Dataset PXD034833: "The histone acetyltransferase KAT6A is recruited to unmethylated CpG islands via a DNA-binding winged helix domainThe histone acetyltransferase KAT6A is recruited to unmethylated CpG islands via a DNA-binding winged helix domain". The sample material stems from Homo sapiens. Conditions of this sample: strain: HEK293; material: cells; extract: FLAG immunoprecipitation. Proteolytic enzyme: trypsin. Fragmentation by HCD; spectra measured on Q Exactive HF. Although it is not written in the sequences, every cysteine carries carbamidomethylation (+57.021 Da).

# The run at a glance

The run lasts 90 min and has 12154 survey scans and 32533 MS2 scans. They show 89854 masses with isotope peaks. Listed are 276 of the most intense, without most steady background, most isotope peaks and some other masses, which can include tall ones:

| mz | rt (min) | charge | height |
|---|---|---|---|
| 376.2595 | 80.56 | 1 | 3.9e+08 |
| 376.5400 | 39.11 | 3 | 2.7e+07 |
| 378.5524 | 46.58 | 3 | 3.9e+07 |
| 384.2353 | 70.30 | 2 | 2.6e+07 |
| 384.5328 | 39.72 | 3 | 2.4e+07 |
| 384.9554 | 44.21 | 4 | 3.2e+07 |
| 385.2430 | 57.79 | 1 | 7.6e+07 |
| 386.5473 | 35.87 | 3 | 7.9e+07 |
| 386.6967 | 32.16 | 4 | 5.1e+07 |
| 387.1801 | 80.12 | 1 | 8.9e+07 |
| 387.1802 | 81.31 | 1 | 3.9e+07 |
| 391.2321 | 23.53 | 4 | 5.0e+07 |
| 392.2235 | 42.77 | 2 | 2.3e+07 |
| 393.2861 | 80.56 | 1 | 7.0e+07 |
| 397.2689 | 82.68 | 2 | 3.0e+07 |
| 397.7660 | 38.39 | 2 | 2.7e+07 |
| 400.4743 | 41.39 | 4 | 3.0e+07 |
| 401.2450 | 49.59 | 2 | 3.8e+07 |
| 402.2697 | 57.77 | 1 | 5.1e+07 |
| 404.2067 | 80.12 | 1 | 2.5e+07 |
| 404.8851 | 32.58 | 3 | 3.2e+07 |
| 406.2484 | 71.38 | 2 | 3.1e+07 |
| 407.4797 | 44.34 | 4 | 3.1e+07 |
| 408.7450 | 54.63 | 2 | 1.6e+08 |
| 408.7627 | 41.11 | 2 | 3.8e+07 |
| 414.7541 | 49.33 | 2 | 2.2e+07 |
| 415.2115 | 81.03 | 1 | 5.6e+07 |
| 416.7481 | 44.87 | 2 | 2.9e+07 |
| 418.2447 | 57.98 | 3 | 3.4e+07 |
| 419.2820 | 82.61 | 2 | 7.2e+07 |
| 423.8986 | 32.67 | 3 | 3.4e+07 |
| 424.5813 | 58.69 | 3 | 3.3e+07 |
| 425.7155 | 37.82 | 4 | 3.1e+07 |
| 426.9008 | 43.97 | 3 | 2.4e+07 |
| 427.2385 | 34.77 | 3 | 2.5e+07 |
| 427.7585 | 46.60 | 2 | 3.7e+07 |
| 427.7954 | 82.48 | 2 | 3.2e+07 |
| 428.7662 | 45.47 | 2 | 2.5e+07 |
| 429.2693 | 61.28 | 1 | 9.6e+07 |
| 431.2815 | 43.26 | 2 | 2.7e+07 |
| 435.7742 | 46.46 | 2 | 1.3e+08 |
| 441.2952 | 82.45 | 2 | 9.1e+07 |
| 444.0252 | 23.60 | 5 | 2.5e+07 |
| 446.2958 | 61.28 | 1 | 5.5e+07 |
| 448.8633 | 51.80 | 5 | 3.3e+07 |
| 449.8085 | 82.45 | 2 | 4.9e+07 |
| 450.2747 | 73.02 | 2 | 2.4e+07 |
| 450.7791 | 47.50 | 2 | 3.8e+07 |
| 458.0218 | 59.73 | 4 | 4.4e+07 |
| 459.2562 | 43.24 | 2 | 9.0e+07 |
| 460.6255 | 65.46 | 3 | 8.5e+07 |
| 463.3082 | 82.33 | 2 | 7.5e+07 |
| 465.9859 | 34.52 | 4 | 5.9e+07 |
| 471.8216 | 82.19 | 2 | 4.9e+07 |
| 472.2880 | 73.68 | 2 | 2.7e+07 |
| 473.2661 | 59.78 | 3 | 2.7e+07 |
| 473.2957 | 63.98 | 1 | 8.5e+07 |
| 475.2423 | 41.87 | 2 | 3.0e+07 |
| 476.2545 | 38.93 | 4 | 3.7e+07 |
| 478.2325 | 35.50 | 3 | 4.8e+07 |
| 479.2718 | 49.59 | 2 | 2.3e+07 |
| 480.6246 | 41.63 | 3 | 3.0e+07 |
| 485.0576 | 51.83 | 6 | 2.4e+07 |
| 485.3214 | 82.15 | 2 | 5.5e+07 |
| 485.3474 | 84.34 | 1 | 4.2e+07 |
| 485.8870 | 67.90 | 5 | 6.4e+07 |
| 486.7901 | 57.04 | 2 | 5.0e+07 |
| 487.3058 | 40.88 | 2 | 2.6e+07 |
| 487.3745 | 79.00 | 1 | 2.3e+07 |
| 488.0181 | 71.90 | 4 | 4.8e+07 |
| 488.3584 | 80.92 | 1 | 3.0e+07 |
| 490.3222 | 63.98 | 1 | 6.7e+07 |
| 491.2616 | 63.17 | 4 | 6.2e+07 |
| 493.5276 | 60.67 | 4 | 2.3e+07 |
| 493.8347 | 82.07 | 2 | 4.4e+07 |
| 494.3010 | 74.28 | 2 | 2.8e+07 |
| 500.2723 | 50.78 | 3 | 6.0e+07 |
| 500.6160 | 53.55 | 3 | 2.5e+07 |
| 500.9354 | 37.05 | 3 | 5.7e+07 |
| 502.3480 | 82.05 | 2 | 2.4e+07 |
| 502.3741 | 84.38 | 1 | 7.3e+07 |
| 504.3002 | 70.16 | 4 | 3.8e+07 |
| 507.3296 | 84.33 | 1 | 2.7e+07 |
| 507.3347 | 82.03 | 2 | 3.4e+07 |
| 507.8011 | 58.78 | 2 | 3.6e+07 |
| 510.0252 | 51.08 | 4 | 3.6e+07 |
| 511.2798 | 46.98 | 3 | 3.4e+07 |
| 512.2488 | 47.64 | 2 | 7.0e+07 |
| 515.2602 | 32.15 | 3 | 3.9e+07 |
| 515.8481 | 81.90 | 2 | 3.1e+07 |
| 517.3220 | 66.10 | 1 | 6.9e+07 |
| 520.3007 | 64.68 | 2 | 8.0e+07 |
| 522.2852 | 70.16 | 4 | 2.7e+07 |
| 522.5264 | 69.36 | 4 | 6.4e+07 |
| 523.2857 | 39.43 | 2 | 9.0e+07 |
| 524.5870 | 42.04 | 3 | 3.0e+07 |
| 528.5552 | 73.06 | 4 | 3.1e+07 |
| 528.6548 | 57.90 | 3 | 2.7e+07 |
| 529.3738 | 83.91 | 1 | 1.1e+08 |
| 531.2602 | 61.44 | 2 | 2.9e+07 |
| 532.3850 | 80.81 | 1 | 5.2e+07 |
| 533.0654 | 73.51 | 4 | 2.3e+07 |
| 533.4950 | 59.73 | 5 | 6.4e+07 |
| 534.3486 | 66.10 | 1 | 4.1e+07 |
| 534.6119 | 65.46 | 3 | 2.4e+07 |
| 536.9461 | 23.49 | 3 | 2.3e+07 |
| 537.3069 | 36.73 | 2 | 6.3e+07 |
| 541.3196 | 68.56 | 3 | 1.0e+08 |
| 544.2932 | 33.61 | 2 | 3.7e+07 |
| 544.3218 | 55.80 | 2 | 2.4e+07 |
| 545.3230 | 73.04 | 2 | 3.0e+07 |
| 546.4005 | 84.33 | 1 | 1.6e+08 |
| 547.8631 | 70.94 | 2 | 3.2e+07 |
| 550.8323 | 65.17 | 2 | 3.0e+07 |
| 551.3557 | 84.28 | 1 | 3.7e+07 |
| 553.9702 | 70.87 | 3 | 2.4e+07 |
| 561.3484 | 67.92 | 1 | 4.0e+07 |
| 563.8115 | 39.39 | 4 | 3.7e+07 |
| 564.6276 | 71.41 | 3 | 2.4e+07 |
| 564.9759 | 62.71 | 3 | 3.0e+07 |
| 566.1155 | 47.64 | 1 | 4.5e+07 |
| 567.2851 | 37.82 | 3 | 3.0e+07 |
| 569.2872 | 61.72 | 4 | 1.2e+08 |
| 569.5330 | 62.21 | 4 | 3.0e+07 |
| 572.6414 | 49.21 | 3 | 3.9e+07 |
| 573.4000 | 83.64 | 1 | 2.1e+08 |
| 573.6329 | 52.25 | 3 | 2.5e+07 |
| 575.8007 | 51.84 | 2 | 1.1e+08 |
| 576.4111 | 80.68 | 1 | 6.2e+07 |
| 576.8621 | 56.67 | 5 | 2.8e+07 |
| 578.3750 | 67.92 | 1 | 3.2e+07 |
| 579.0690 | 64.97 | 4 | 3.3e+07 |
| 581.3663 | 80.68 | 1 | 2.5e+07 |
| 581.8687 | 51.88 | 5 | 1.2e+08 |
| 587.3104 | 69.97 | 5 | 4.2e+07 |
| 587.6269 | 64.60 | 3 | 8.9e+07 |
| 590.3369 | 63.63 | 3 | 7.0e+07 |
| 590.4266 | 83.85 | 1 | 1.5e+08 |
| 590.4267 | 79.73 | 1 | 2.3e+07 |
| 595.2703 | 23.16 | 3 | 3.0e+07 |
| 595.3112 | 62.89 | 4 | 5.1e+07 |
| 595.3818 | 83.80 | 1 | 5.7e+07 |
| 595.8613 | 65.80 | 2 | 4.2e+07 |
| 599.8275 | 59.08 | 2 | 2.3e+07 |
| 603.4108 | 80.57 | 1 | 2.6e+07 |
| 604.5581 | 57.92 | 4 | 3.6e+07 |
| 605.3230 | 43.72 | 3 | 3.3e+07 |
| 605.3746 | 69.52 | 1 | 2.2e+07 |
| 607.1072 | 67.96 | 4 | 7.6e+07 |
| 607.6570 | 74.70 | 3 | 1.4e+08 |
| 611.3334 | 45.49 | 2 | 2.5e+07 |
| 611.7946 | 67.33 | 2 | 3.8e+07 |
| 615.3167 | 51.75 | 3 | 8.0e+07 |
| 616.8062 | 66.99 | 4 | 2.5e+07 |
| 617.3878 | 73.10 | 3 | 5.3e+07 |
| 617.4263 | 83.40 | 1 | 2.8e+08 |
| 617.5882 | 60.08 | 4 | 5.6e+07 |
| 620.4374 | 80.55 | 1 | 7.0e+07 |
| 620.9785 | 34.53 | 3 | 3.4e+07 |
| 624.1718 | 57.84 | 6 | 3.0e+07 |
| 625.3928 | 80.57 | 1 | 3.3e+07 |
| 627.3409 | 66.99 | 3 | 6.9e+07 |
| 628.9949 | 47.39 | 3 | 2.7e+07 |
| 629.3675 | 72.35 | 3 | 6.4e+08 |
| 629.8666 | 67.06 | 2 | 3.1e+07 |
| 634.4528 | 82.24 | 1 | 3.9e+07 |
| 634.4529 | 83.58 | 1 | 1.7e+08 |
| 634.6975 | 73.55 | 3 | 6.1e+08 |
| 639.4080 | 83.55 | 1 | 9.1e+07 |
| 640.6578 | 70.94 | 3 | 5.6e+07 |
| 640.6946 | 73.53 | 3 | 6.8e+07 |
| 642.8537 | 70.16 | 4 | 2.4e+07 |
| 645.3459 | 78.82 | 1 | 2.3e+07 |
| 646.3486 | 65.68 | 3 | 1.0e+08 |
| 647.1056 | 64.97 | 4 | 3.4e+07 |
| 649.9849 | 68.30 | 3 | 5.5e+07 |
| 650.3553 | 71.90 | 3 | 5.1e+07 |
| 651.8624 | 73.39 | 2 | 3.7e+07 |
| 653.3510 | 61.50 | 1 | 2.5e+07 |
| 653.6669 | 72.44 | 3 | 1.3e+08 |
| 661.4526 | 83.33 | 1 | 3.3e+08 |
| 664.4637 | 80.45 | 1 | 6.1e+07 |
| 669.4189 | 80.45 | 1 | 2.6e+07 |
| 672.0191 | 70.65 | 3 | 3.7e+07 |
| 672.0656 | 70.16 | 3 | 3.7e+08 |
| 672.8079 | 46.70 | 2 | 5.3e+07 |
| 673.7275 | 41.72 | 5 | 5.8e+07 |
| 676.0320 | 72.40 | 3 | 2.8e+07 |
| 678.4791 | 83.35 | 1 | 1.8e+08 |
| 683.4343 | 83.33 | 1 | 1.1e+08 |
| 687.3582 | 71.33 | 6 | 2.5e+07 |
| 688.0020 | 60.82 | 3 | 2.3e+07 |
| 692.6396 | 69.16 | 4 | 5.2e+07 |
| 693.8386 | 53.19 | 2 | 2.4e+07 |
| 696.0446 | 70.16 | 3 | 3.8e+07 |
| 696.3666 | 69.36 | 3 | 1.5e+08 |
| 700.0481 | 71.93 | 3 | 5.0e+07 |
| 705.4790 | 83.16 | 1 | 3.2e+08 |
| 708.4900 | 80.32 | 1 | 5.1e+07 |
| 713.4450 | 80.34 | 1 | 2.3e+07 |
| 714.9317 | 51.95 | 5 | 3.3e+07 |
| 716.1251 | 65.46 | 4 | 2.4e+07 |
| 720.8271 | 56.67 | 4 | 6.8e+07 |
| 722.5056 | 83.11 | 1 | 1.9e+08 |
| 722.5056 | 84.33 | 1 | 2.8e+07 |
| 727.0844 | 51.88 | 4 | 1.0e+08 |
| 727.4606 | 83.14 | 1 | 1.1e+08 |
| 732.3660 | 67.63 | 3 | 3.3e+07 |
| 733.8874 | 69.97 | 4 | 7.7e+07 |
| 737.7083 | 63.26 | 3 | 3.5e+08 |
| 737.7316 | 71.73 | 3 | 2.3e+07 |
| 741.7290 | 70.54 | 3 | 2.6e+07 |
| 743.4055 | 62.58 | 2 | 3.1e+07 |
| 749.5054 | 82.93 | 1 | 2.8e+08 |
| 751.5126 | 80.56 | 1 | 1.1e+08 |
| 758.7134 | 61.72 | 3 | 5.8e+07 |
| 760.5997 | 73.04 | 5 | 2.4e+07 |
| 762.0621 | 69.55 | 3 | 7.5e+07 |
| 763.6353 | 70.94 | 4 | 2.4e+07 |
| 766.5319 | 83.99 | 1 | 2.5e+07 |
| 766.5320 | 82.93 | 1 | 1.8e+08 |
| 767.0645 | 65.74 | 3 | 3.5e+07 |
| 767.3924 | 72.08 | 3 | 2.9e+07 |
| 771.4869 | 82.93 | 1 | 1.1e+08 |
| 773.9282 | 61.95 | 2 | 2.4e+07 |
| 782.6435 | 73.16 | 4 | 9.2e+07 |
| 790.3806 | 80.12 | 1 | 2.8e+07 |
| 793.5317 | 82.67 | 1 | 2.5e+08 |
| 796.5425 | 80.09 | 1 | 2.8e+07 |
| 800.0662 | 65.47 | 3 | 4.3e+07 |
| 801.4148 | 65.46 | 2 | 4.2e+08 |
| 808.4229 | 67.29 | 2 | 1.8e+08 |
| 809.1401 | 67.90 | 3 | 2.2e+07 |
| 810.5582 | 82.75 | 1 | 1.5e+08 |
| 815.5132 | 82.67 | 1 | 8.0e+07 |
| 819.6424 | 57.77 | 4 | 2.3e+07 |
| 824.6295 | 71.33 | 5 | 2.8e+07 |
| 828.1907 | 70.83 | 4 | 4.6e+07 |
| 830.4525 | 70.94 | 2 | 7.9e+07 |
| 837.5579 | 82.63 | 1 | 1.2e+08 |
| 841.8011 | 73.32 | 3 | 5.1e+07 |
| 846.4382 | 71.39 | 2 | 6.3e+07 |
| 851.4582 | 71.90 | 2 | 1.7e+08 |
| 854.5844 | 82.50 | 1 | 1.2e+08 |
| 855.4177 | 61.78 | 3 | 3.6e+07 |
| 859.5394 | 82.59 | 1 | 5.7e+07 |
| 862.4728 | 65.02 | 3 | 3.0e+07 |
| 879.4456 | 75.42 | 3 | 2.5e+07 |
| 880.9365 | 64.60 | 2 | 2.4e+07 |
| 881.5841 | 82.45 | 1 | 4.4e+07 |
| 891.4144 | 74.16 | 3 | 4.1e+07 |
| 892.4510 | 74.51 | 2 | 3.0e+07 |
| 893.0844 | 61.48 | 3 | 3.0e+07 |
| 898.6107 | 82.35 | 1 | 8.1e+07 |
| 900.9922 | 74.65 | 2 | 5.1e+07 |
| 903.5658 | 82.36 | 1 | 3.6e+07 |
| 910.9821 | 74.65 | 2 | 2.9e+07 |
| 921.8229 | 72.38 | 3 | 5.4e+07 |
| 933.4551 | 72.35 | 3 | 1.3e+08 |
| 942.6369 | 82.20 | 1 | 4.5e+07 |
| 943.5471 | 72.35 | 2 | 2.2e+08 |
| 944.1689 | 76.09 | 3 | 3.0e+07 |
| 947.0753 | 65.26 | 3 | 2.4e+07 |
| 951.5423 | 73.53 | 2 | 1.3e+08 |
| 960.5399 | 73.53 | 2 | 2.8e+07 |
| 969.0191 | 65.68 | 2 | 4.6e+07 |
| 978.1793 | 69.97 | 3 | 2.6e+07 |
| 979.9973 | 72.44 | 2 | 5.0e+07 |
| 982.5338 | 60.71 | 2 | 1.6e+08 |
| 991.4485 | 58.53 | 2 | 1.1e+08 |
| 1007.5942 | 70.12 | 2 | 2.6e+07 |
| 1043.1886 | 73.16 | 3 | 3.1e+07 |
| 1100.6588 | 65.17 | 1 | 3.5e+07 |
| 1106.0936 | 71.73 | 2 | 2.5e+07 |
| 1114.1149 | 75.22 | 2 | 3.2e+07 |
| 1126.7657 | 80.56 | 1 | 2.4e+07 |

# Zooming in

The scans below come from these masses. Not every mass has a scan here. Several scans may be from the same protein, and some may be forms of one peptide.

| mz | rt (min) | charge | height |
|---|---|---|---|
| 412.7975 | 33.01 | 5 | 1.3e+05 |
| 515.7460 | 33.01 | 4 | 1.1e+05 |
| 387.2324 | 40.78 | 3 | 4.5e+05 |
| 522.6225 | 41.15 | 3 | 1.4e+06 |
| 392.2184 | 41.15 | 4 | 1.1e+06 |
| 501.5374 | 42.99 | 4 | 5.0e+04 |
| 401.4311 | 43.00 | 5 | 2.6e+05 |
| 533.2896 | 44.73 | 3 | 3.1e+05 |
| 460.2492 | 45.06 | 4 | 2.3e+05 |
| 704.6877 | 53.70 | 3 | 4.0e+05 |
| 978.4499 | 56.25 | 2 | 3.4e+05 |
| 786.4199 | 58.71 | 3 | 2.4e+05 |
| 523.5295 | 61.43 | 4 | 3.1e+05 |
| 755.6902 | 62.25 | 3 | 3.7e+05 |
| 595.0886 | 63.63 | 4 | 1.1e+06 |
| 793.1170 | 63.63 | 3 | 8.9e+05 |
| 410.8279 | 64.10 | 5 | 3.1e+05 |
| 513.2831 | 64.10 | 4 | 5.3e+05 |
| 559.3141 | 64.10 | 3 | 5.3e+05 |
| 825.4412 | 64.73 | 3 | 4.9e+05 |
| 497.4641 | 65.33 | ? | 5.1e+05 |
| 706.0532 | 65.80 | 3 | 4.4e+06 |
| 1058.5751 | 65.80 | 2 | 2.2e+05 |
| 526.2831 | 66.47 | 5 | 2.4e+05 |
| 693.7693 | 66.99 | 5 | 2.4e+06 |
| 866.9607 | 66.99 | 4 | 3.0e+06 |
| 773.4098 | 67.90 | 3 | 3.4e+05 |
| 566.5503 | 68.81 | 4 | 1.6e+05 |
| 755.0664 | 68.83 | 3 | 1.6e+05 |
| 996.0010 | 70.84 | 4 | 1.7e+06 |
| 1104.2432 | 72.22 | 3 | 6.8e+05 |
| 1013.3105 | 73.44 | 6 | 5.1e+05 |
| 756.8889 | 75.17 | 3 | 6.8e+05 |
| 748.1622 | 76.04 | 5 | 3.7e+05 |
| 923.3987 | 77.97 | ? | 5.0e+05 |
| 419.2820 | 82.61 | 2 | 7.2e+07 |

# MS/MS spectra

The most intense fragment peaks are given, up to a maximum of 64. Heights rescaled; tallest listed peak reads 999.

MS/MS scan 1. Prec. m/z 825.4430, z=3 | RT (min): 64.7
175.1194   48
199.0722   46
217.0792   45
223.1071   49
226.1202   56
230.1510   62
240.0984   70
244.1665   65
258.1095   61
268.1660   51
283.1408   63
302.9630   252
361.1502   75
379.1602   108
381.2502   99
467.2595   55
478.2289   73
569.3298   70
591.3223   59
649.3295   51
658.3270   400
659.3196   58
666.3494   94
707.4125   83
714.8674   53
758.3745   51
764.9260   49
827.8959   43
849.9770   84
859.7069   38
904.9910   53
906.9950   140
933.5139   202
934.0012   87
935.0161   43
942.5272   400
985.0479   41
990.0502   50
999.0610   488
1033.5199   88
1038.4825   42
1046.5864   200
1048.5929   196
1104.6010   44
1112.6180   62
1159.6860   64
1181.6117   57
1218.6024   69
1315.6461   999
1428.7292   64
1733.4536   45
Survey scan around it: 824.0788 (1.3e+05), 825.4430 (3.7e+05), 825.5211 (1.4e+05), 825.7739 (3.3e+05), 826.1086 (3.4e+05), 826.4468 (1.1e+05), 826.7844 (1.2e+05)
Peptide: TKVSSYPVALIPGQFQEYYKR
Match confidence: probable, 90%
Fragment annotation:
y1 175.1194
b2 230.1510
internal-QE-H2O 240.0984
internal-QE 258.1095
internal-PVA 268.1660
internal-PGQ 283.1408
internal-PVAL 381.2502
b9++ 467.2595
b6-NH3 649.3295
y10++ 658.3270
b6 666.3494
y11++ 714.8674
y5 758.3745
b16-H2O++ 849.9770
y15++ 904.9910
b9 933.5139
y7 1033.5199
b10 1046.5864
b11 1159.6860
y9 1218.6024
y10 1315.6461
y11 1428.7292

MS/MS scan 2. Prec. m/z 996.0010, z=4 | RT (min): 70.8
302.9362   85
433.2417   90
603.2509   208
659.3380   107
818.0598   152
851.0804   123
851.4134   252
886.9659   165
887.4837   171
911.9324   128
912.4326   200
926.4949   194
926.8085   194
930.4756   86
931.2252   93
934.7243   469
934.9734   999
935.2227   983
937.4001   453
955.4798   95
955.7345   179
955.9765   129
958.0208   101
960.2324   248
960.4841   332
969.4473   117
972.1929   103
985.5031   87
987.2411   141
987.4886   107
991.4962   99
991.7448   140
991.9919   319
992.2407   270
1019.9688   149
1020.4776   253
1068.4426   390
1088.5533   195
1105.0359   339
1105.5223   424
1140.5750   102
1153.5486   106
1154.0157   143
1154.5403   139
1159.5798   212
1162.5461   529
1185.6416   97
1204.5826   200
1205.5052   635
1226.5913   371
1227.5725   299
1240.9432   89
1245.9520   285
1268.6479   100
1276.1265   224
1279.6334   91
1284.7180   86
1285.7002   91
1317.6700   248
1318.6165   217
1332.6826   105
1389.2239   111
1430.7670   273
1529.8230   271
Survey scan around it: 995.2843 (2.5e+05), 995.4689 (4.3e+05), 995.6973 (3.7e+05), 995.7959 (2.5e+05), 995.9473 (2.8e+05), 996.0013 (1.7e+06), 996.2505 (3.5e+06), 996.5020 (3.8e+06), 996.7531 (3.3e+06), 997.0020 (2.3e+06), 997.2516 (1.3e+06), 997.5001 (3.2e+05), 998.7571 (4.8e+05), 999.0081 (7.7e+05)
Peptide: GSTPYGGVKLEDLIVKDGLTDVYNKIHMGSCAENTAK
Match confidence: probable, 90%
Fragment annotation:
y4 433.2417
y11++ 603.2509
b13++ 659.3380
y22+++ 818.0598
y23+++ 851.0804
y23+++ iso1 851.4134
b17++ 886.9659
y16++ 911.9324
y16++ iso1 912.4326
y34++++ 934.7243
y34++++ iso1 934.9734
y34++++ iso2 935.2227
y9 937.4001
y17++ 969.4473
precursor-H2O++++ 991.4962
precursor-NH3++++ 991.7448
precursor-NH3++++ iso1 991.9919
precursor-NH3++++ iso2 992.2407
y18++ 1019.9688
y18++ iso1 1020.4776
y10 1068.4426
y20++ 1105.0359
b32+++ 1140.5750
y21-H2O++ 1153.5486
y21-NH3++ 1154.0157
y21++ 1162.5461
b12 1204.5826
y11 1205.5052
y22++ 1226.5913
y34+++ 1245.9520
y23++ 1276.1265
y35+++ 1279.6334
b13 1317.6700
y24++ 1332.6826
y25++ 1389.2239
b14 1430.7670
b15 1529.8230

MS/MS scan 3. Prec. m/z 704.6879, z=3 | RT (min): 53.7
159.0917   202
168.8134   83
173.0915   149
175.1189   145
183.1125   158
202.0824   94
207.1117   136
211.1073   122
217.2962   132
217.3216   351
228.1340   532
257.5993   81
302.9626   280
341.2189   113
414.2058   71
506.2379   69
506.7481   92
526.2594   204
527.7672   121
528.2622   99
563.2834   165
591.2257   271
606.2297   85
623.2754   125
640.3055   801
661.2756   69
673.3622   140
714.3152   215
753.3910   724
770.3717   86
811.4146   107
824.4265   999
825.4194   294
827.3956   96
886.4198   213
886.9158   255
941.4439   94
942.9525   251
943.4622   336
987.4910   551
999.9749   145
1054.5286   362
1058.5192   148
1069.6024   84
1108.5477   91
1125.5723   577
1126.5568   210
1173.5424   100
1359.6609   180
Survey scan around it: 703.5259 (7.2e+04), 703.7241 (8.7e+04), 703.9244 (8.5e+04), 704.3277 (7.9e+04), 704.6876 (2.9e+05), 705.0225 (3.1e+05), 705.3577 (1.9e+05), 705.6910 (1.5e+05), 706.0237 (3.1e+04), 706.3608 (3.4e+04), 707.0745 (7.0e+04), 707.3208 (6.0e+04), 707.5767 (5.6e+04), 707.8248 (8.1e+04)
Peptide: LNIARNEQDAYAINSYTR
Match confidence: secure, 99%
Fragment annotation:
y1 175.1189
internal-NS 202.0824
b2-NH3 211.1073
b2 228.1340
b3 341.2189
y4 526.2594
b9++ 527.7672
b10++ 563.2834
y5-NH3 623.2754
y5 640.3055
y6 753.3910
y7 824.4265
y15++ 886.4198
y15++ iso1 886.9158
y16++ 942.9525
y16++ iso1 943.4622
y8 987.4910
y17++ 999.9749
b9 1054.5286
y9 1058.5192
b10-NH3 1108.5477
b10 1125.5723
y10 1173.5424
b12 1359.6609

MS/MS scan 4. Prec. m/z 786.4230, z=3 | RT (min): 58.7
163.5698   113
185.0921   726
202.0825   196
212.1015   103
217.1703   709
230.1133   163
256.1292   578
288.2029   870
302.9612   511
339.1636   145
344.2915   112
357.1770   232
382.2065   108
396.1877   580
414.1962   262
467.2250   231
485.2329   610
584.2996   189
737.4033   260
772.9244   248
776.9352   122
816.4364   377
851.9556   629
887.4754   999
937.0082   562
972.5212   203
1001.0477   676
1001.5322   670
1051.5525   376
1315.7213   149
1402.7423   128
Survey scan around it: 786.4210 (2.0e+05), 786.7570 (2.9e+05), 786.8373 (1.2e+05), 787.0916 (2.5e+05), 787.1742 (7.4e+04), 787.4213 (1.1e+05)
Peptide: [Acetyl]-AAATGAVAASAASGQAEGKKITDLR
Match confidence: probable, 90%
Fragment annotation:
b2 185.0921
internal-ATG-H2O 212.1015
internal-ATG 230.1133
b3 256.1292
y2 288.2029
b4-H2O 339.1636
b4 357.1770
b5-H2O 396.1877
b5 414.1962
b6-H2O 467.2250
b6 485.2329
b7 584.2996
y14++ 737.4033
y15++ 772.9244
y16++ 816.4364
y17++ 851.9556
y18++ 887.4754
y19++ 937.0082
y20++ 972.5212
y21++ 1001.0477
y22++ 1051.5525
y12 1315.7213
y13 1402.7423

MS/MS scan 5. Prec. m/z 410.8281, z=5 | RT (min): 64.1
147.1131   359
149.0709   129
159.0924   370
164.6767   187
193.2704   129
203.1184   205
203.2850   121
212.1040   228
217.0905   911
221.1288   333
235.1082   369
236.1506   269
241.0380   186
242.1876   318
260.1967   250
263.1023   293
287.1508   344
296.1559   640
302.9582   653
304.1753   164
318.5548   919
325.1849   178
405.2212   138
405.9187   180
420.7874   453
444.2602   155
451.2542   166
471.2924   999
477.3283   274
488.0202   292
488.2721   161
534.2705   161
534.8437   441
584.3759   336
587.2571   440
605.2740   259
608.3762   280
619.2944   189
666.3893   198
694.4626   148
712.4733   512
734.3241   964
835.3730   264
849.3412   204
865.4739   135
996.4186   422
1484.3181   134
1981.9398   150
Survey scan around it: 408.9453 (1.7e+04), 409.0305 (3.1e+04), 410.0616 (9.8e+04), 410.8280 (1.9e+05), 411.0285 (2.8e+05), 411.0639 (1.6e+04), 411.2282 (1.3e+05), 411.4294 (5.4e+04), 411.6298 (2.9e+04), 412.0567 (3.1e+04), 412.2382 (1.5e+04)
Peptide: TFREWDFDLKKLPNIK
Match confidence: secure, 99%
Fragment annotation:
y1 147.1131
immonium W 159.0924
b3++ 203.1184
internal-PN 212.1040
a2 221.1288
internal-DF-CO 235.1082
y4++ 236.1506
y2-H2O 242.1876
y2 260.1967
internal-DF 263.1023
internal-FR 304.1753
y8+++ 318.5548
internal-LPN 325.1849
b3 405.2212
y10+++ 405.9187
y7++ 420.7874
y11+++ 444.2602
y4 471.2924
y8++ 477.3283
b4 534.2705
y9++ 534.8437
y5 584.3759
internal-REWD 587.2571
y10++ 608.3762
internal-FREW 619.2944
y6 712.4733
b6 835.3730

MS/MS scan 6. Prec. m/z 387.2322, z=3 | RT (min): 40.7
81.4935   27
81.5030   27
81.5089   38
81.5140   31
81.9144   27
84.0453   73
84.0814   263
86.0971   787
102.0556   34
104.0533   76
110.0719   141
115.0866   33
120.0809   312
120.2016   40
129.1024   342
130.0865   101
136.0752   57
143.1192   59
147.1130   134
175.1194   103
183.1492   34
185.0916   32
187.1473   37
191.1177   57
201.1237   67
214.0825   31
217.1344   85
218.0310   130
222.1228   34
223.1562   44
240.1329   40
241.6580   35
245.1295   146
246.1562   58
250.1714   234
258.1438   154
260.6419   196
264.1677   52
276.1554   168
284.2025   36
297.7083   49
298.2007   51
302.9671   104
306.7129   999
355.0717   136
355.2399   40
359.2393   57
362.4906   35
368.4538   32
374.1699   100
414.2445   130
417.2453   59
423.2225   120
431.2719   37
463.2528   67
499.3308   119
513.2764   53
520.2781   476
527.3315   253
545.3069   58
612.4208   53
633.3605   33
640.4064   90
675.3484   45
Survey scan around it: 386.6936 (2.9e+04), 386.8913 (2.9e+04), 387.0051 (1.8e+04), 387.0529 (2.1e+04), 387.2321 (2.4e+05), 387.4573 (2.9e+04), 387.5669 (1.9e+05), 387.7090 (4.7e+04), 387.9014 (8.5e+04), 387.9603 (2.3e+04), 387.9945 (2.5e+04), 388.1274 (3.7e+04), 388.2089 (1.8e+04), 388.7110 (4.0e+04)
Peptide: RKEILPFEK
Match confidence: secure, 99%
Fragment annotation:
immonium E-H2O 84.0453
immonium K-NH3 84.0814
immonium L/I 86.0971
immonium E 102.0556
immonium F 120.0809
y1-H2O 129.1024
y1-NH3 130.0865
y1 147.1130
y2-H2O 258.1438
y4++ 260.6419
b4++ 264.1677
y2 276.1554
internal-PFE 374.1699
b3 414.2445
y3 423.2225
y4 520.2781
b4 527.3315
a5 612.4208
y5 633.3605
b5 640.4064

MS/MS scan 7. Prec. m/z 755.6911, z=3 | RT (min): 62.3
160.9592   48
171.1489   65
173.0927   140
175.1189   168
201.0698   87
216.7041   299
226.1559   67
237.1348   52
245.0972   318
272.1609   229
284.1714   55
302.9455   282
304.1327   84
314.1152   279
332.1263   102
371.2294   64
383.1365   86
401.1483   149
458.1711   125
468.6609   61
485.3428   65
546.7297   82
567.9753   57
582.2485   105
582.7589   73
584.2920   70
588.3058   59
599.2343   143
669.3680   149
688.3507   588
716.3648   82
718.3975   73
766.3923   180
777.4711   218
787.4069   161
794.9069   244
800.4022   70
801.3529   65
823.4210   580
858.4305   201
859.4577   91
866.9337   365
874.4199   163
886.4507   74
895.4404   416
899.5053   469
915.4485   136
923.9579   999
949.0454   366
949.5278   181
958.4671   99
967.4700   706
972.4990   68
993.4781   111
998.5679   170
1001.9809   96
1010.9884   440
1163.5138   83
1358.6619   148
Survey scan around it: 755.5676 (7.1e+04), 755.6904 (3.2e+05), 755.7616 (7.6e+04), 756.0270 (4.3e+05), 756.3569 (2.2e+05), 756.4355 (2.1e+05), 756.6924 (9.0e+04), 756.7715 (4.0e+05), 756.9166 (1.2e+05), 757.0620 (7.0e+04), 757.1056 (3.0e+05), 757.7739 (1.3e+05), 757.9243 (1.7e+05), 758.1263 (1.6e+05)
Peptide: [Acetyl]-AMSSGGSGGGVPEQEDSVLFRR
Match confidence: secure, 99%
Fragment annotation:
y1 175.1189
b2 245.0972
a3 304.1327
b3-H2O 314.1152
b3 332.1263
b4-H2O 401.1483
b5-H2O 458.1711
internal-PEQED 599.2343
y11++ 688.3507
y13++ 766.3923
y6 777.4711
y14++ 794.9069
y15++ 823.4210
y16++ 866.9337
y17++ 895.4404
y18-NH3++ 915.4485
y18++ 923.9579
y19-H2O++ 958.4671
y19++ 967.4700
y20-H2O++ 1001.9809
y20++ 1010.9884
y11-NH3 1358.6619

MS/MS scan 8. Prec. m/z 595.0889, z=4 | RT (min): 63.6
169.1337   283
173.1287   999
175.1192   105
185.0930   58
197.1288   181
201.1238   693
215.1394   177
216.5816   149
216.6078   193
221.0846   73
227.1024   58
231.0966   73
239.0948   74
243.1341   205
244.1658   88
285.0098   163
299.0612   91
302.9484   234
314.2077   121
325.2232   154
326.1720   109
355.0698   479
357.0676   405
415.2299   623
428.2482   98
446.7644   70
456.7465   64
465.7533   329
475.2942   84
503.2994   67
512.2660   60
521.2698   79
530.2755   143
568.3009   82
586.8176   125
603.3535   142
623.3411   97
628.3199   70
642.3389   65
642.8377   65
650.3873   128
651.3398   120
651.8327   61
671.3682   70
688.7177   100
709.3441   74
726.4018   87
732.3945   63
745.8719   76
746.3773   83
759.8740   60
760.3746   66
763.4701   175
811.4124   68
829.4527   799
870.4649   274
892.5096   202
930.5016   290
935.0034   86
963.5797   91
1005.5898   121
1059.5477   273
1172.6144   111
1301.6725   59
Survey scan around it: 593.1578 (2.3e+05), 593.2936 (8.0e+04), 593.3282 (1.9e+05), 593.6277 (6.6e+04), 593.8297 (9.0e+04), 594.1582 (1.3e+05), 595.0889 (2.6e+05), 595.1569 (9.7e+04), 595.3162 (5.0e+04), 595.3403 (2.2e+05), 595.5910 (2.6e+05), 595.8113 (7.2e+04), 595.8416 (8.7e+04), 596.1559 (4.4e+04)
Peptide: SLLPVKPVEIEIETPEQAKTR
Match confidence: secure, 99%
Fragment annotation:
internal-PV-CO 169.1337
a2 173.1287
y1 175.1192
internal-PV 197.1288
b2 201.1238
internal-EI-CO 215.1394
internal-PE 227.1024
internal-ET 231.0966
internal-EI 243.1341
b3 314.2077
internal-PVK 325.2232
internal-PVE 326.1720
y7++ 415.2299
y8-H2O++ 456.7465
y8++ 465.7533
y4 475.2942
y9-H2O++ 521.2698
y9++ 530.2755
internal-PVEIE 568.3009
y10++ 586.8176
y5 603.3535
y16+++ 623.3411
y11-H2O++ 642.3389
y11-H2O++ iso1 642.8377
internal-PVKPVE 650.3873
y11++ 651.3398
y18+++ 688.7177
y6 732.3945
y7 829.4527
y15++ 870.4649
y8 930.5016
b9 963.5797
y9 1059.5477
y11 1301.6725

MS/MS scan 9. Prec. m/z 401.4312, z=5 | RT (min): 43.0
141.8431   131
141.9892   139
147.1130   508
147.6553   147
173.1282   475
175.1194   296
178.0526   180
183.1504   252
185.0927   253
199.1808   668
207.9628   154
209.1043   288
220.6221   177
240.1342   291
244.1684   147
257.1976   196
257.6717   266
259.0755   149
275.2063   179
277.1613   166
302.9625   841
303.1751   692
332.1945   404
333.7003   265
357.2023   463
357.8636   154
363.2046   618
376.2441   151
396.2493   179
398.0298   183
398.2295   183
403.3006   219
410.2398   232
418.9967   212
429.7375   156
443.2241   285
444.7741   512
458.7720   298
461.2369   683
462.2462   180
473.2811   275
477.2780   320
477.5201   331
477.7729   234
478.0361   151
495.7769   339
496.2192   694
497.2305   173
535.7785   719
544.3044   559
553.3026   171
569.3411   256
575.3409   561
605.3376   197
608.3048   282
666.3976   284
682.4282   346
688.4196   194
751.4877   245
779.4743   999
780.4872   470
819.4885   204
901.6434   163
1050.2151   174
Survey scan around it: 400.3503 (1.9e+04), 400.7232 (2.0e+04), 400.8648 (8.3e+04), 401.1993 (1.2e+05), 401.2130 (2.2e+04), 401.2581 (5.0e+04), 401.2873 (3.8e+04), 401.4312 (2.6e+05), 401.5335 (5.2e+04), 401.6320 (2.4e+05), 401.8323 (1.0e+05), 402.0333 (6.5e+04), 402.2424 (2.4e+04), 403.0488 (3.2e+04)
Peptide: PLARDLLHPSLEEEKKK
Match confidence: secure, 99%
Fragment annotation:
y1 147.1130
a2 183.1504
y2-H2O 257.1976
y4-H2O++ 257.6717
y2 275.2063
b5++ 277.1613
b6++ 333.7003
y9+++ 363.2046
precursor-NH3^5 398.0298
precursor-NH3^5 iso1 398.2295
y3 403.3006
b8++ 458.7720
y8++ 495.7769
y9++ 544.3044
b5 553.3026
b6 666.3976
a7 751.4877
b7 779.4743

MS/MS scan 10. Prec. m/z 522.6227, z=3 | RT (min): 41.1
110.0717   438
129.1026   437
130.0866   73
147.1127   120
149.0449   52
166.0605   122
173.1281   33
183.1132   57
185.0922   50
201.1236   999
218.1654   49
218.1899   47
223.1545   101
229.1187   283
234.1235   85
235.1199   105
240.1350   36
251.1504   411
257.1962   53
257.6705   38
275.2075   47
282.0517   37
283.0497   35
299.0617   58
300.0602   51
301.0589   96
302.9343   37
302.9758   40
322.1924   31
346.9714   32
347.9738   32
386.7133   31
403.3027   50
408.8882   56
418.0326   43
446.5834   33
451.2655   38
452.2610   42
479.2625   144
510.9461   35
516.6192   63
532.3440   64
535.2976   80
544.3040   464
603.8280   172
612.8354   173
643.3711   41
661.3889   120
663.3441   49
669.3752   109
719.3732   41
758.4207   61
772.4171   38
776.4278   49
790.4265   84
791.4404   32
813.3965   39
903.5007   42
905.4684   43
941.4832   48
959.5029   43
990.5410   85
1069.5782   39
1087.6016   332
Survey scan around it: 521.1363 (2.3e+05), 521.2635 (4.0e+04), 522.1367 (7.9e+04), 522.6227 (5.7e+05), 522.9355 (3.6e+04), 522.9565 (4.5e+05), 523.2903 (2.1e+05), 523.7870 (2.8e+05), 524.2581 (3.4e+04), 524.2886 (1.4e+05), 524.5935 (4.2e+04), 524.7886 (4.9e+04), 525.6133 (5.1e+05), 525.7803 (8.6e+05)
Relative to scan 9, this peptide measures about 437.27 Da lighter. The peaks in common include that scan's y1, y2, y3 and y9++. Moved by the same mass, divided by the ion's charge: scan 9's b6 to 229.1187 (b2 here), b8++ to 240.1350 (b4++ here).
Peptide: DLLHPSLEEEKKK
Match confidence: secure, 99%
Fragment annotation:
immonium H 110.0717
y1-H2O 129.1026
y1-NH3 130.0866
y1 147.1127
internal-PS 185.0922
a2 201.1236
internal-LH-CO 223.1545
b2 229.1187
internal-HP 235.1199
b4++ 240.1350
internal-LH 251.1504
y2-H2O 257.1962
y4-H2O++ 257.6705
y2 275.2075
y5-H2O++ 322.1924
y6-H2O++ 386.7133
y3 403.3027
y10+++ 408.8882
y11+++ 446.5834
a4 451.2655
y7++ 452.2610
b4 479.2625
precursor-H2O+++ 516.6192
y4 532.3440
y9-H2O++ 535.2976
y9++ 544.3040
y10-H2O++ 603.8280
y10++ 612.8354
y5-H2O 643.3711
y5 661.3889
b6 663.3441
y11++ 669.3752
b7-H2O 758.4207
y6-H2O 772.4171
b7 776.4278
y6 790.4265
y7 903.5007
b8 905.4684
y8 990.5410
y9-H2O 1069.5782
y9 1087.6016

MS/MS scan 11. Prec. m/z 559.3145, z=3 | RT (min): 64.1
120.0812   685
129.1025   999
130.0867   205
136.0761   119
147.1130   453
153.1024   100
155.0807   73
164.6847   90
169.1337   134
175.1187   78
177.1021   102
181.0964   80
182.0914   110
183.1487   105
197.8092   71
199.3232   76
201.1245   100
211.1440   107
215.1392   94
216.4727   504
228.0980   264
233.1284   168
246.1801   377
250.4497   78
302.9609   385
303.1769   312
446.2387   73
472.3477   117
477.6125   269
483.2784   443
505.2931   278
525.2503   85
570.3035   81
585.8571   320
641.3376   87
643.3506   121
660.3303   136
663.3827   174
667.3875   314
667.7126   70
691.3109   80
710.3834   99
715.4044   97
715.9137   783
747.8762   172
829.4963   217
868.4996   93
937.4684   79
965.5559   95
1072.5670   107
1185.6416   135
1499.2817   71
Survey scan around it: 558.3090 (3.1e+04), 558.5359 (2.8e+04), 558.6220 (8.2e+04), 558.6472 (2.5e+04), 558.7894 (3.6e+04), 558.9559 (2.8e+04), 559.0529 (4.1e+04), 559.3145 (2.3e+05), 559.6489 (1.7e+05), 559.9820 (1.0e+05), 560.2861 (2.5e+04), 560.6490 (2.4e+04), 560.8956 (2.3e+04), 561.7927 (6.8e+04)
Peptide: GSTPYGGVKLEDLIVK
Match confidence: probable, 90%
Fragment annotation:
y1-H2O 129.1025
y1-NH3 130.0867
immonium Y 136.0761
y1 147.1130
b3-H2O 228.0980
y2 246.1801
y4 472.3477
y13+++ 477.6125
y11++ 585.8571
y12++ 667.3875
y13++ 715.9137
y7 829.4963

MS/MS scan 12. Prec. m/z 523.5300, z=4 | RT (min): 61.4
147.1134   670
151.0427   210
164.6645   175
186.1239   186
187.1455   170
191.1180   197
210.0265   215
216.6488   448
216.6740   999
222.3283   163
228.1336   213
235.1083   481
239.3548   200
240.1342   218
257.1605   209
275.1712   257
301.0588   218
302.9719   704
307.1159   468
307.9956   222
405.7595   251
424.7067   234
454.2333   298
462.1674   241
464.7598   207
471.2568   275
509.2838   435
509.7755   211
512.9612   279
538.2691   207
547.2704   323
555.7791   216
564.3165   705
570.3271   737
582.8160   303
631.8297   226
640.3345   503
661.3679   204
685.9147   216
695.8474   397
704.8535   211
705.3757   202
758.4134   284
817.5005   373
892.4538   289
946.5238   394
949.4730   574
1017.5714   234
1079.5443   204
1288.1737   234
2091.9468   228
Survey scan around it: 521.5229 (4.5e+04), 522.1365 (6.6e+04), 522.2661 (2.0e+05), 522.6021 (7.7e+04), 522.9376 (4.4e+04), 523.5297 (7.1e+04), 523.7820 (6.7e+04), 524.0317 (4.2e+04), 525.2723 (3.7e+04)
Peptide: NVKEVLEDFAEDGEKKIK
Match confidence: probable, 90%
Fragment annotation:
y1 147.1134
a2 186.1239
b4-NH3 454.2333
y8-H2O++ 464.7598
b4 471.2568
y9++ 509.2838
b5 570.3271
y10++ 582.8160
y11++ 640.3345
y12-H2O++ 695.8474
y12++ 704.8535
y8 946.5238

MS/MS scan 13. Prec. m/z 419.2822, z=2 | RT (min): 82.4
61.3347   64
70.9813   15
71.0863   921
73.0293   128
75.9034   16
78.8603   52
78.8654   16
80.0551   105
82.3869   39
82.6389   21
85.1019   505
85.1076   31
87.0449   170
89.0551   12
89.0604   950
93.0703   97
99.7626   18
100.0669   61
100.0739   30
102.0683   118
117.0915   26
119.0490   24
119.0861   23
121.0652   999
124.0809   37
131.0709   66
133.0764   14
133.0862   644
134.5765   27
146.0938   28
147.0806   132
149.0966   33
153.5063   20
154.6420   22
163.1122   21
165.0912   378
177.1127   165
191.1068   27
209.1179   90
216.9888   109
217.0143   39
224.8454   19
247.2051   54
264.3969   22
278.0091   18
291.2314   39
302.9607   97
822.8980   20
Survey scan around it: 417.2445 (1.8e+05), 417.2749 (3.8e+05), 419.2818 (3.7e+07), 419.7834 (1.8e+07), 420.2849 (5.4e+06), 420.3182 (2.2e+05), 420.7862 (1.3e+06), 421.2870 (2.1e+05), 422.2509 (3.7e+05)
Peptide: VGVIPPKK
Match confidence: uncertain, 60%
Fragment annotation: none made

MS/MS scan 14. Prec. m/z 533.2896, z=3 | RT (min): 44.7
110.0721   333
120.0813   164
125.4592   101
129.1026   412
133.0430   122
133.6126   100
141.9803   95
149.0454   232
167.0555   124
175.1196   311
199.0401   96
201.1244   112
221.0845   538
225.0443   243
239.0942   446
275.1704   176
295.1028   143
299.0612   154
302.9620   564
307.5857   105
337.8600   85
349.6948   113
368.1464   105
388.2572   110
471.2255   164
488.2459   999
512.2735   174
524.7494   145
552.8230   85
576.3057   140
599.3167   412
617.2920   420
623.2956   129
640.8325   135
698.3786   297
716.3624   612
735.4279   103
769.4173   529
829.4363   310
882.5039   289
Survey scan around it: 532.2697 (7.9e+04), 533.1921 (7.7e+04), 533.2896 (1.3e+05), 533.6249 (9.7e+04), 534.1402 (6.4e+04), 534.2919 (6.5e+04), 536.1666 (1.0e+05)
Peptide: KVGAENVAIVEPSER
Match confidence: secure, 99%
Fragment annotation:
y1 175.1196
b7++ 349.6948
y4-NH3 471.2255
y4 488.2459
b6 599.3167
y5 617.2920
b7 698.3786
y6 716.3624
b8 769.4173
y7 829.4363
b9 882.5039

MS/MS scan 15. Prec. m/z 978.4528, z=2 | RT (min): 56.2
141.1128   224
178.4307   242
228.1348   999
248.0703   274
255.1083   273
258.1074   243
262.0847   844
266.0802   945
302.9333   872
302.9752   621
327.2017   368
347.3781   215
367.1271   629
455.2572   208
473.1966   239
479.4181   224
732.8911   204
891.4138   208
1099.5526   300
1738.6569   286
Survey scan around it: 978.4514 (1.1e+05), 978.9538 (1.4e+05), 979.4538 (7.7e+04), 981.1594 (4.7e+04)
Peptide: LNVQKSNWEAGNTFTCS
Match confidence: probable, 90%
Fragment annotation:
b2 228.1348
y2-H2O 248.0703
internal-EAG 258.1074
internal-TC 262.0847
y2 266.0802
b3 327.2017
y3 367.1271
b4 455.2572
b9 1099.5526

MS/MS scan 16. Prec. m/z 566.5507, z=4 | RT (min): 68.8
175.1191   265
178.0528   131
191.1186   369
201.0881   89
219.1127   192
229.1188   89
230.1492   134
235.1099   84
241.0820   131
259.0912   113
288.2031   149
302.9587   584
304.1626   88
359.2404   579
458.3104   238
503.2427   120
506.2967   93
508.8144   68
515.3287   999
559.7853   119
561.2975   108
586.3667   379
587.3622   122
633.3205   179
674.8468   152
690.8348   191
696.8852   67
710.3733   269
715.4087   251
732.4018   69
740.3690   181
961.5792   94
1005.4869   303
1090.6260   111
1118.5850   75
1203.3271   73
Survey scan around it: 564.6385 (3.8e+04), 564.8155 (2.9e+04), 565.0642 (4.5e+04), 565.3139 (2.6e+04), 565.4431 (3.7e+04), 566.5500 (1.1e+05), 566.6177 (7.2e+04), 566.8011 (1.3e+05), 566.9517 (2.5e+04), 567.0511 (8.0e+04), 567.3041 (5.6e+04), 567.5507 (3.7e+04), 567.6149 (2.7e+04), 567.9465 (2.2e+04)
Peptide: TKYLKDLVEEEAEEAGVALR
Match confidence: secure, 99%
Fragment annotation:
y1 175.1191
internal-EA 201.0881
internal-DL 229.1188
b2 230.1492
internal-EE-H2O 241.0820
internal-EE 259.0912
y2 288.2031
y3 359.2404
y4 458.3104
b4 506.2967
y5 515.3287
y6 586.3667
b11++ 674.8468
b12++ 710.3733
y7 715.4087
b6-NH3 732.4018
b8 961.5792
b9 1090.6260

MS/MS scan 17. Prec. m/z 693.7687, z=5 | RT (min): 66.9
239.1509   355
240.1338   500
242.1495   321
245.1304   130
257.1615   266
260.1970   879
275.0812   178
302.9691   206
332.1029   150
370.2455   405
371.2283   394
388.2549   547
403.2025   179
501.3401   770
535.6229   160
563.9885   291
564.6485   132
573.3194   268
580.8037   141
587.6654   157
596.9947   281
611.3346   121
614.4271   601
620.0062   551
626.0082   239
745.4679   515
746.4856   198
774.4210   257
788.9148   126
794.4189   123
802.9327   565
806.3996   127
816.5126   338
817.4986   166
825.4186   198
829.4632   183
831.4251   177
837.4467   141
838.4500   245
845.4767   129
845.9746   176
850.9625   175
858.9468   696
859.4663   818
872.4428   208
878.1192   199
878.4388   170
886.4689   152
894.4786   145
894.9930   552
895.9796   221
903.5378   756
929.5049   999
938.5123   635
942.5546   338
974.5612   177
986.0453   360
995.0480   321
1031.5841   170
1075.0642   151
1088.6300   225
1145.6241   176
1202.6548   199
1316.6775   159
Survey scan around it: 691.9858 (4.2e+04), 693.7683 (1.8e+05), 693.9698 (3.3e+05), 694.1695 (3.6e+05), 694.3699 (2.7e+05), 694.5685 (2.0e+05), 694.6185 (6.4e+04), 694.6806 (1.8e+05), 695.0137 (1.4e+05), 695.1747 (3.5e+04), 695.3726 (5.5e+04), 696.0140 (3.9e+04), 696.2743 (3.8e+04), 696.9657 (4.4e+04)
Peptide: IVGHLTHALKQGEYGLASICNGGGGASAMLIQKL
Match confidence: secure, 99%
Fragment annotation:
internal-IQ 242.1495
internal-ML 245.1304
internal-KQ 257.1615
y2 260.1970
internal-CN 275.0812
internal-CNG 332.1029
y3-H2O 370.2455
y3-NH3 371.2283
y3 388.2549
internal-SAML 403.2025
y4 501.3401
b15+++ 535.6229
y12++ 573.3194
b17+++ 596.9947
y5 614.4271
b18+++ 626.0082
y6 745.4679
b14++ 774.4210
b15-NH3++ 794.4189
b15++ 802.9327
y7 816.5126
b8 829.4632
b16-NH3++ 850.9625
b16++ 859.4663
b17-NH3++ 886.4689
b17++ 894.9930
y8 903.5378
b18-H2O++ 929.5049
b18++ 938.5123
b9 942.5546
y9 974.5612
b19-H2O++ 986.0453
b19++ 995.0480
y10 1031.5841
b20++ 1075.0642
y11 1088.6300
y12 1145.6241
y13 1202.6548
y14 1316.6775

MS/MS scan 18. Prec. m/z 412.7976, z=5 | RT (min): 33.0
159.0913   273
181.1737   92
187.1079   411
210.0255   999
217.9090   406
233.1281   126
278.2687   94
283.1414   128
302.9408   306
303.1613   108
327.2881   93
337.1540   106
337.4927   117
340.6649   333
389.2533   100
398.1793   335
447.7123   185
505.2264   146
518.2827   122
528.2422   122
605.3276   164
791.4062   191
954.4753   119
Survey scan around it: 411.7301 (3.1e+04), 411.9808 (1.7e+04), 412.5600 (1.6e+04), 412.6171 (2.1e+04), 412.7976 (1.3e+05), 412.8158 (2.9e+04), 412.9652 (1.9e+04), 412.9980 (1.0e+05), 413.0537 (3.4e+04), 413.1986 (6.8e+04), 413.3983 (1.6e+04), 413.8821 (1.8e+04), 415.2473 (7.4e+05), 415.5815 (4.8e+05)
Peptide: DVDHRRDDPYWSENKK
Match confidence: probable, 90%
Fragment annotation:
immonium W 159.0913
a2 187.1079
b8+++ 337.1540
y3 389.2533
b7++ 447.7123
b8++ 505.2264
y5 605.3276
y6 791.4062
y7 954.4753

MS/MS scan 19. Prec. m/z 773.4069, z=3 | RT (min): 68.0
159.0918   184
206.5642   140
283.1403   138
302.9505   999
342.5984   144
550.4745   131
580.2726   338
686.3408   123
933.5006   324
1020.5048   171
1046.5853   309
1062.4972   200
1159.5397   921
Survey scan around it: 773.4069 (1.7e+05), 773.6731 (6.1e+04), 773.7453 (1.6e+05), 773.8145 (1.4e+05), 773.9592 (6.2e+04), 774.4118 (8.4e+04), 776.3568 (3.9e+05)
Compared with scan 1, the neutral mass is about 156.11 Da lighter. The peaks in common include that scan's b9 and b10. Moved by the same mass, divided by the ion's charge: scan 1's y10 to 1159.5397 (y9 here), y10++ to 580.2726 (y9++ here).
Peptide: TKVSSYPVALIPGQFQEYYK
Match confidence: uncertain, 60%
Fragment annotation:
internal-PGQ 283.1403
y9++ 580.2726
b9 933.5006
b10 1046.5853
y9 1159.5397

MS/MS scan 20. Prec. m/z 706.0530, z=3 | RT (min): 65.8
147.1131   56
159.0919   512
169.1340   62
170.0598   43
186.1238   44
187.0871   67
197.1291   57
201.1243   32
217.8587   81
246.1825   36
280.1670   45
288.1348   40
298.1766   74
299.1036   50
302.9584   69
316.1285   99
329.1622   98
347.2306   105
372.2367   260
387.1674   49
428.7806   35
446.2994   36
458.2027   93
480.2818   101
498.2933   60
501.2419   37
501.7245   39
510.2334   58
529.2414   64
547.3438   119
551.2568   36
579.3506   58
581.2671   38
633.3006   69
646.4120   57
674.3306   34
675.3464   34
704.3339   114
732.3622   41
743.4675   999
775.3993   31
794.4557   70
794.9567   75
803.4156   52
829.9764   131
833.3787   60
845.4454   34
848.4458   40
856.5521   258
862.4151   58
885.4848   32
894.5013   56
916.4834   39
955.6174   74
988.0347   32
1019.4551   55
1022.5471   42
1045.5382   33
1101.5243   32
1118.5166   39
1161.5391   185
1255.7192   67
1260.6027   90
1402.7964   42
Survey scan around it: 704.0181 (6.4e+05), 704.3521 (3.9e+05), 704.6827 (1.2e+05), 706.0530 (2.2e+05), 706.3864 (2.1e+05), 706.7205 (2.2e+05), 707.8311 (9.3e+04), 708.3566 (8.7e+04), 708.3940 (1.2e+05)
Peptide: AAWEAGKFGNEVIPVTVTVK
Match confidence: secure, 99%
Fragment annotation:
y1 147.1131
immonium W 159.0919
internal-PV-CO 169.1340
internal-GK 186.1238
internal-PV 197.1291
internal-VT 201.1243
y2 246.1825
internal-PVT-H2O 280.1670
internal-WE-CO 288.1348
internal-PVT 298.1766
internal-WE 316.1285
b3 329.1622
y3 347.2306
y7++ 372.2367
internal-AWE 387.1674
y8++ 428.7806
y4 446.2994
b4 458.2027
internal-PVTVT 498.2933
b5 529.2414
y5 547.3438
b11++ 581.2671
y6 646.4120
y7 743.4675
y15++ 794.4557
y15++ iso1 794.9567
y16++ 829.9764
y8 856.5521
y17-H2O++ 885.4848
y17++ 894.5013
y9 955.6174
b11 1161.5391
y12 1255.7192
b12 1260.6027
y13 1402.7964

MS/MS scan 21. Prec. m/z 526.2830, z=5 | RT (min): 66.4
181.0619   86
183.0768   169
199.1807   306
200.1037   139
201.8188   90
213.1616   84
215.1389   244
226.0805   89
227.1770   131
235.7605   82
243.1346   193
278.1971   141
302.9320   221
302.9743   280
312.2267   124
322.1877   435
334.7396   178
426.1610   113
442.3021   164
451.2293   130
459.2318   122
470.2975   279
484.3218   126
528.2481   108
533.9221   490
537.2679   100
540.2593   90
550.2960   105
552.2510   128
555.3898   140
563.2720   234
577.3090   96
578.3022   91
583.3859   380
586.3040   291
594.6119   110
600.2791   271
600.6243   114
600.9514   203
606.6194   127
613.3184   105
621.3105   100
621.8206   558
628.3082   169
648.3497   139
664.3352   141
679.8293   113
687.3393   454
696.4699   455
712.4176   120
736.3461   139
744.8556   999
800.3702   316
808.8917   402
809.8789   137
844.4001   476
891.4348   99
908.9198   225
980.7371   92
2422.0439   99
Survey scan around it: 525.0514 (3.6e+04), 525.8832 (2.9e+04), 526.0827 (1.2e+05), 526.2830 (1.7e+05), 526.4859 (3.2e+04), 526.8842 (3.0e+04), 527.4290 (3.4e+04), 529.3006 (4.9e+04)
Peptide: IIKEVLLEAQDMAVRDHNVEFR via the M+2 peak
Match confidence: secure, 99%
Fragment annotation:
a2 199.1807
internal-AQ 200.1037
internal-VL 213.1616
internal-LE-CO 215.1389
b2 227.1770
internal-LE 243.1346
y2 322.1877
y3 451.2293
internal-IKEV 470.2975
b4 484.3218
y8-NH3++ 528.2481
y4 550.2960
a5 555.3898
y14+++ 563.2720
b5 583.3859
y9++ 586.3040
y10-NH3++ 613.3184
y10++ 621.8206
y5 664.3352
y11++ 687.3393
b6 696.4699
y12-NH3++ 736.3461
y12++ 744.8556
y13-NH3++ 800.3702
y13++ 808.8917
y14++ 844.4001
y15++ 908.9198

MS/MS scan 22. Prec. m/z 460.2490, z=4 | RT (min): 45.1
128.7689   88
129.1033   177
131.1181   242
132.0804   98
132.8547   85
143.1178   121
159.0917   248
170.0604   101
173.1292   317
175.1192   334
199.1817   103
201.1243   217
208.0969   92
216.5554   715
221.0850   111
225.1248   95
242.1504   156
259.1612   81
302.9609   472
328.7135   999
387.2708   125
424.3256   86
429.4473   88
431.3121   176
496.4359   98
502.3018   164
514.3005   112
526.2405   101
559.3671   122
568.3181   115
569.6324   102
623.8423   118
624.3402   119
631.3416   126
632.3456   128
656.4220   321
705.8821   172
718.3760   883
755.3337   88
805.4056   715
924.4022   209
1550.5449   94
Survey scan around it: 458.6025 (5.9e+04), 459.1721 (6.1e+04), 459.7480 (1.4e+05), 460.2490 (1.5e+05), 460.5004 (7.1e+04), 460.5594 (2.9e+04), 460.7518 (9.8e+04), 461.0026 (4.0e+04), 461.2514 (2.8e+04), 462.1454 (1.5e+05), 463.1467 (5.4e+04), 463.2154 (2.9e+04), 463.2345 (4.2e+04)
Peptide: LQWFQNHLDPQKKR
Match confidence: secure, 99%
Fragment annotation:
immonium W 159.0917
y1 175.1192
b2-NH3 225.1248
b2 242.1504
y5++ 328.7135
y3 431.3121
y8-H2O++ 502.3018
y4 559.3671
y9++ 568.3181
y10-NH3++ 623.8423
y10-NH3++ iso1 624.3402
y10++ 632.3456
y5 656.4220
y11++ 705.8821

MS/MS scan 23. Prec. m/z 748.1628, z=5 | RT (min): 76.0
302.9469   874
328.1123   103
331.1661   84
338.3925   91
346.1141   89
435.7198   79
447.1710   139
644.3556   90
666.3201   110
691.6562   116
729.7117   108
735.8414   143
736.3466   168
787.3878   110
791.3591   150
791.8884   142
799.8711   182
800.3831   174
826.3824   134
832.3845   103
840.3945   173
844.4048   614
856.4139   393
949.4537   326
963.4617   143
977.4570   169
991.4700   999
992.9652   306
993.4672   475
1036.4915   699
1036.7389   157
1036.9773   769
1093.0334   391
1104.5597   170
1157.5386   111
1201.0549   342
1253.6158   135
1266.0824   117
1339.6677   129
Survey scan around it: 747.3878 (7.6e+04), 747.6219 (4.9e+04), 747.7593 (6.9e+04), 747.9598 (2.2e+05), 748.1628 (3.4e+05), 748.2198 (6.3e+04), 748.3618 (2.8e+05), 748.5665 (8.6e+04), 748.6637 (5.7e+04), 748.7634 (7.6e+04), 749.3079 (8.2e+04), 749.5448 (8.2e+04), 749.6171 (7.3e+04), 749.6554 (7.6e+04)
Peptide: KIDLDSDGFLTESELSSWIQMSFKHYAMQEAK via the M+2 peak
Match confidence: secure, 99%
Fragment annotation:
internal-TESE 447.1710
y12++ 735.8414
y12++ iso1 736.3466
b7 787.3878
y13-NH3++ 791.3591
y13++ 799.8711
b8-H2O 826.3824
y7 840.3945
b8 844.4048
y14++ 856.4139
y15++ 949.4537
y8 977.4570
b9 991.4700
y16++ 992.9652
y16++ iso1 993.4672
y17++ 1036.4915
y18++ 1093.0334
b10 1104.5597
y19++ 1157.5386
y20++ 1201.0549
y11 1339.6677

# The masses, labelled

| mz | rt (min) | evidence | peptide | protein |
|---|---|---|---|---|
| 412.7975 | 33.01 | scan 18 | DVDHRRDDPYWSENKK | SLTM |
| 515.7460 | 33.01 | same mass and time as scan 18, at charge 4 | DVDHRRDDPYWSENKK | SLTM |
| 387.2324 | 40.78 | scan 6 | RKEILPFEK | SLTM |
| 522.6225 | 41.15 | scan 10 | DLLHPSLEEEKKK | RPS27L |
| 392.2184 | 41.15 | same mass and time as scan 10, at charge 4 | DLLHPSLEEEKKK | RPS27L |
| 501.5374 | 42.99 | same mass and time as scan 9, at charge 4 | PLARDLLHPSLEEEKKK | RPS27L |
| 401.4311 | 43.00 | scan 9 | PLARDLLHPSLEEEKKK | RPS27L |
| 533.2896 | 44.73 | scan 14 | KVGAENVAIVEPSER | SQOR |
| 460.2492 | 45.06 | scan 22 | LQWFQNHLDPQKKR | TMA16 |
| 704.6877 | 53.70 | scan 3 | LNIARNEQDAYAINSYTR | ACAT1 |
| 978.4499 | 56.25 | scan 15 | LNVQKSNWEAGNTFTCS | - |
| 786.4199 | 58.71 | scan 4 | [Acetyl]-AAATGAVAASAASGQAEGKKITDLR | SLTM |
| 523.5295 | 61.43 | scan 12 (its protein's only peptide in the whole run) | NVKEVLEDFAEDGEKKIK | OPA1 (rests on one peptide) |
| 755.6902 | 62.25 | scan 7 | [Acetyl]-AMSSGGSGGGVPEQEDSVLFRR | SMN1 |
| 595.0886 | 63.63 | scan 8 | SLLPVKPVEIEIETPEQAKTR | XPC |
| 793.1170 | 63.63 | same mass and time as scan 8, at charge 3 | SLLPVKPVEIEIETPEQAKTR | XPC |
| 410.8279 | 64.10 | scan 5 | TFREWDFDLKKLPNIK | TMA16 |
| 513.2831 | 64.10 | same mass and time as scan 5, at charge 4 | TFREWDFDLKKLPNIK | TMA16 |
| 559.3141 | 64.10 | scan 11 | GSTPYGGVKLEDLIVK | ACAT1 |
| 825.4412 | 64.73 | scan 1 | TKVSSYPVALIPGQFQEYYKR | PHF10 |
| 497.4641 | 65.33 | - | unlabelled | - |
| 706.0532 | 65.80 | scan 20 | AAWEAGKFGNEVIPVTVTVK | ACAT1 |
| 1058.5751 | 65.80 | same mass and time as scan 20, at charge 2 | AAWEAGKFGNEVIPVTVTVK | ACAT1 |
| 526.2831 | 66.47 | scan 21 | IIKEVLLEAQDMAVRDHNVEFR via the M+2 peak | MRPL22 |
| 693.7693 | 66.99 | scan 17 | IVGHLTHALKQGEYGLASICNGGGGASAMLIQKL | ACAT1 |
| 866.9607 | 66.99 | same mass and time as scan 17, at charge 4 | IVGHLTHALKQGEYGLASICNGGGGASAMLIQKL | ACAT1 |
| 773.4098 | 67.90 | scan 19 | TKVSSYPVALIPGQFQEYYK (uncertain) | PHF10, if the peptide is right |
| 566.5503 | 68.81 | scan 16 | TKYLKDLVEEEAEEAGVALR | IRAK1 |
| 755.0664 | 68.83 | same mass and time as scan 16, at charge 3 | TKYLKDLVEEEAEEAGVALR | IRAK1 |
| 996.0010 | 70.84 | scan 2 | GSTPYGGVKLEDLIVKDGLTDVYNKIHMGSCAENTAK | ACAT1 |
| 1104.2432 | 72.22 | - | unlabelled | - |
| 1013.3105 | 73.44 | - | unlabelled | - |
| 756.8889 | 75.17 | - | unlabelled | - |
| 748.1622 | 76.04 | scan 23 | KIDLDSDGFLTESELSSWIQMSFKHYAMQEAK via the M+2 peak | RCN2 |
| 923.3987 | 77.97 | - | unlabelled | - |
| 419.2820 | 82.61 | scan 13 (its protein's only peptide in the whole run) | VGVIPPKK (uncertain) | USP12 (or a close relative), if the peptide is right (rests on one peptide) |

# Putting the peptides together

- Scans 2, 3, 11, 17 and 20: 5 peptides of Acetyl-CoA acetyltransferase, mitochondrial (ACAT1, P24752). These scans cover residues 166-202, 204-221, 224-243 and 394-427 of its 427 residues.
- Scans 4, 6 and 18: 3 peptides of SAFB-like transcription modulator (SLTM, Q9NWH9). These scans cover residues 2-26, 601-609 and 731-746 of its 1034 residues.
- Scans 5 and 22: 2 peptides of Translation machinery-associated protein 16 (TMA16, Q96EY4). These scans cover residues 55-68 and 142-157 of its 203 residues.
- Scans 9 and 10: 2 peptides of Ribosomal protein eS27-like (RPS27L, Q71UM5). These scans cover residues 2-18 of its 84 residues.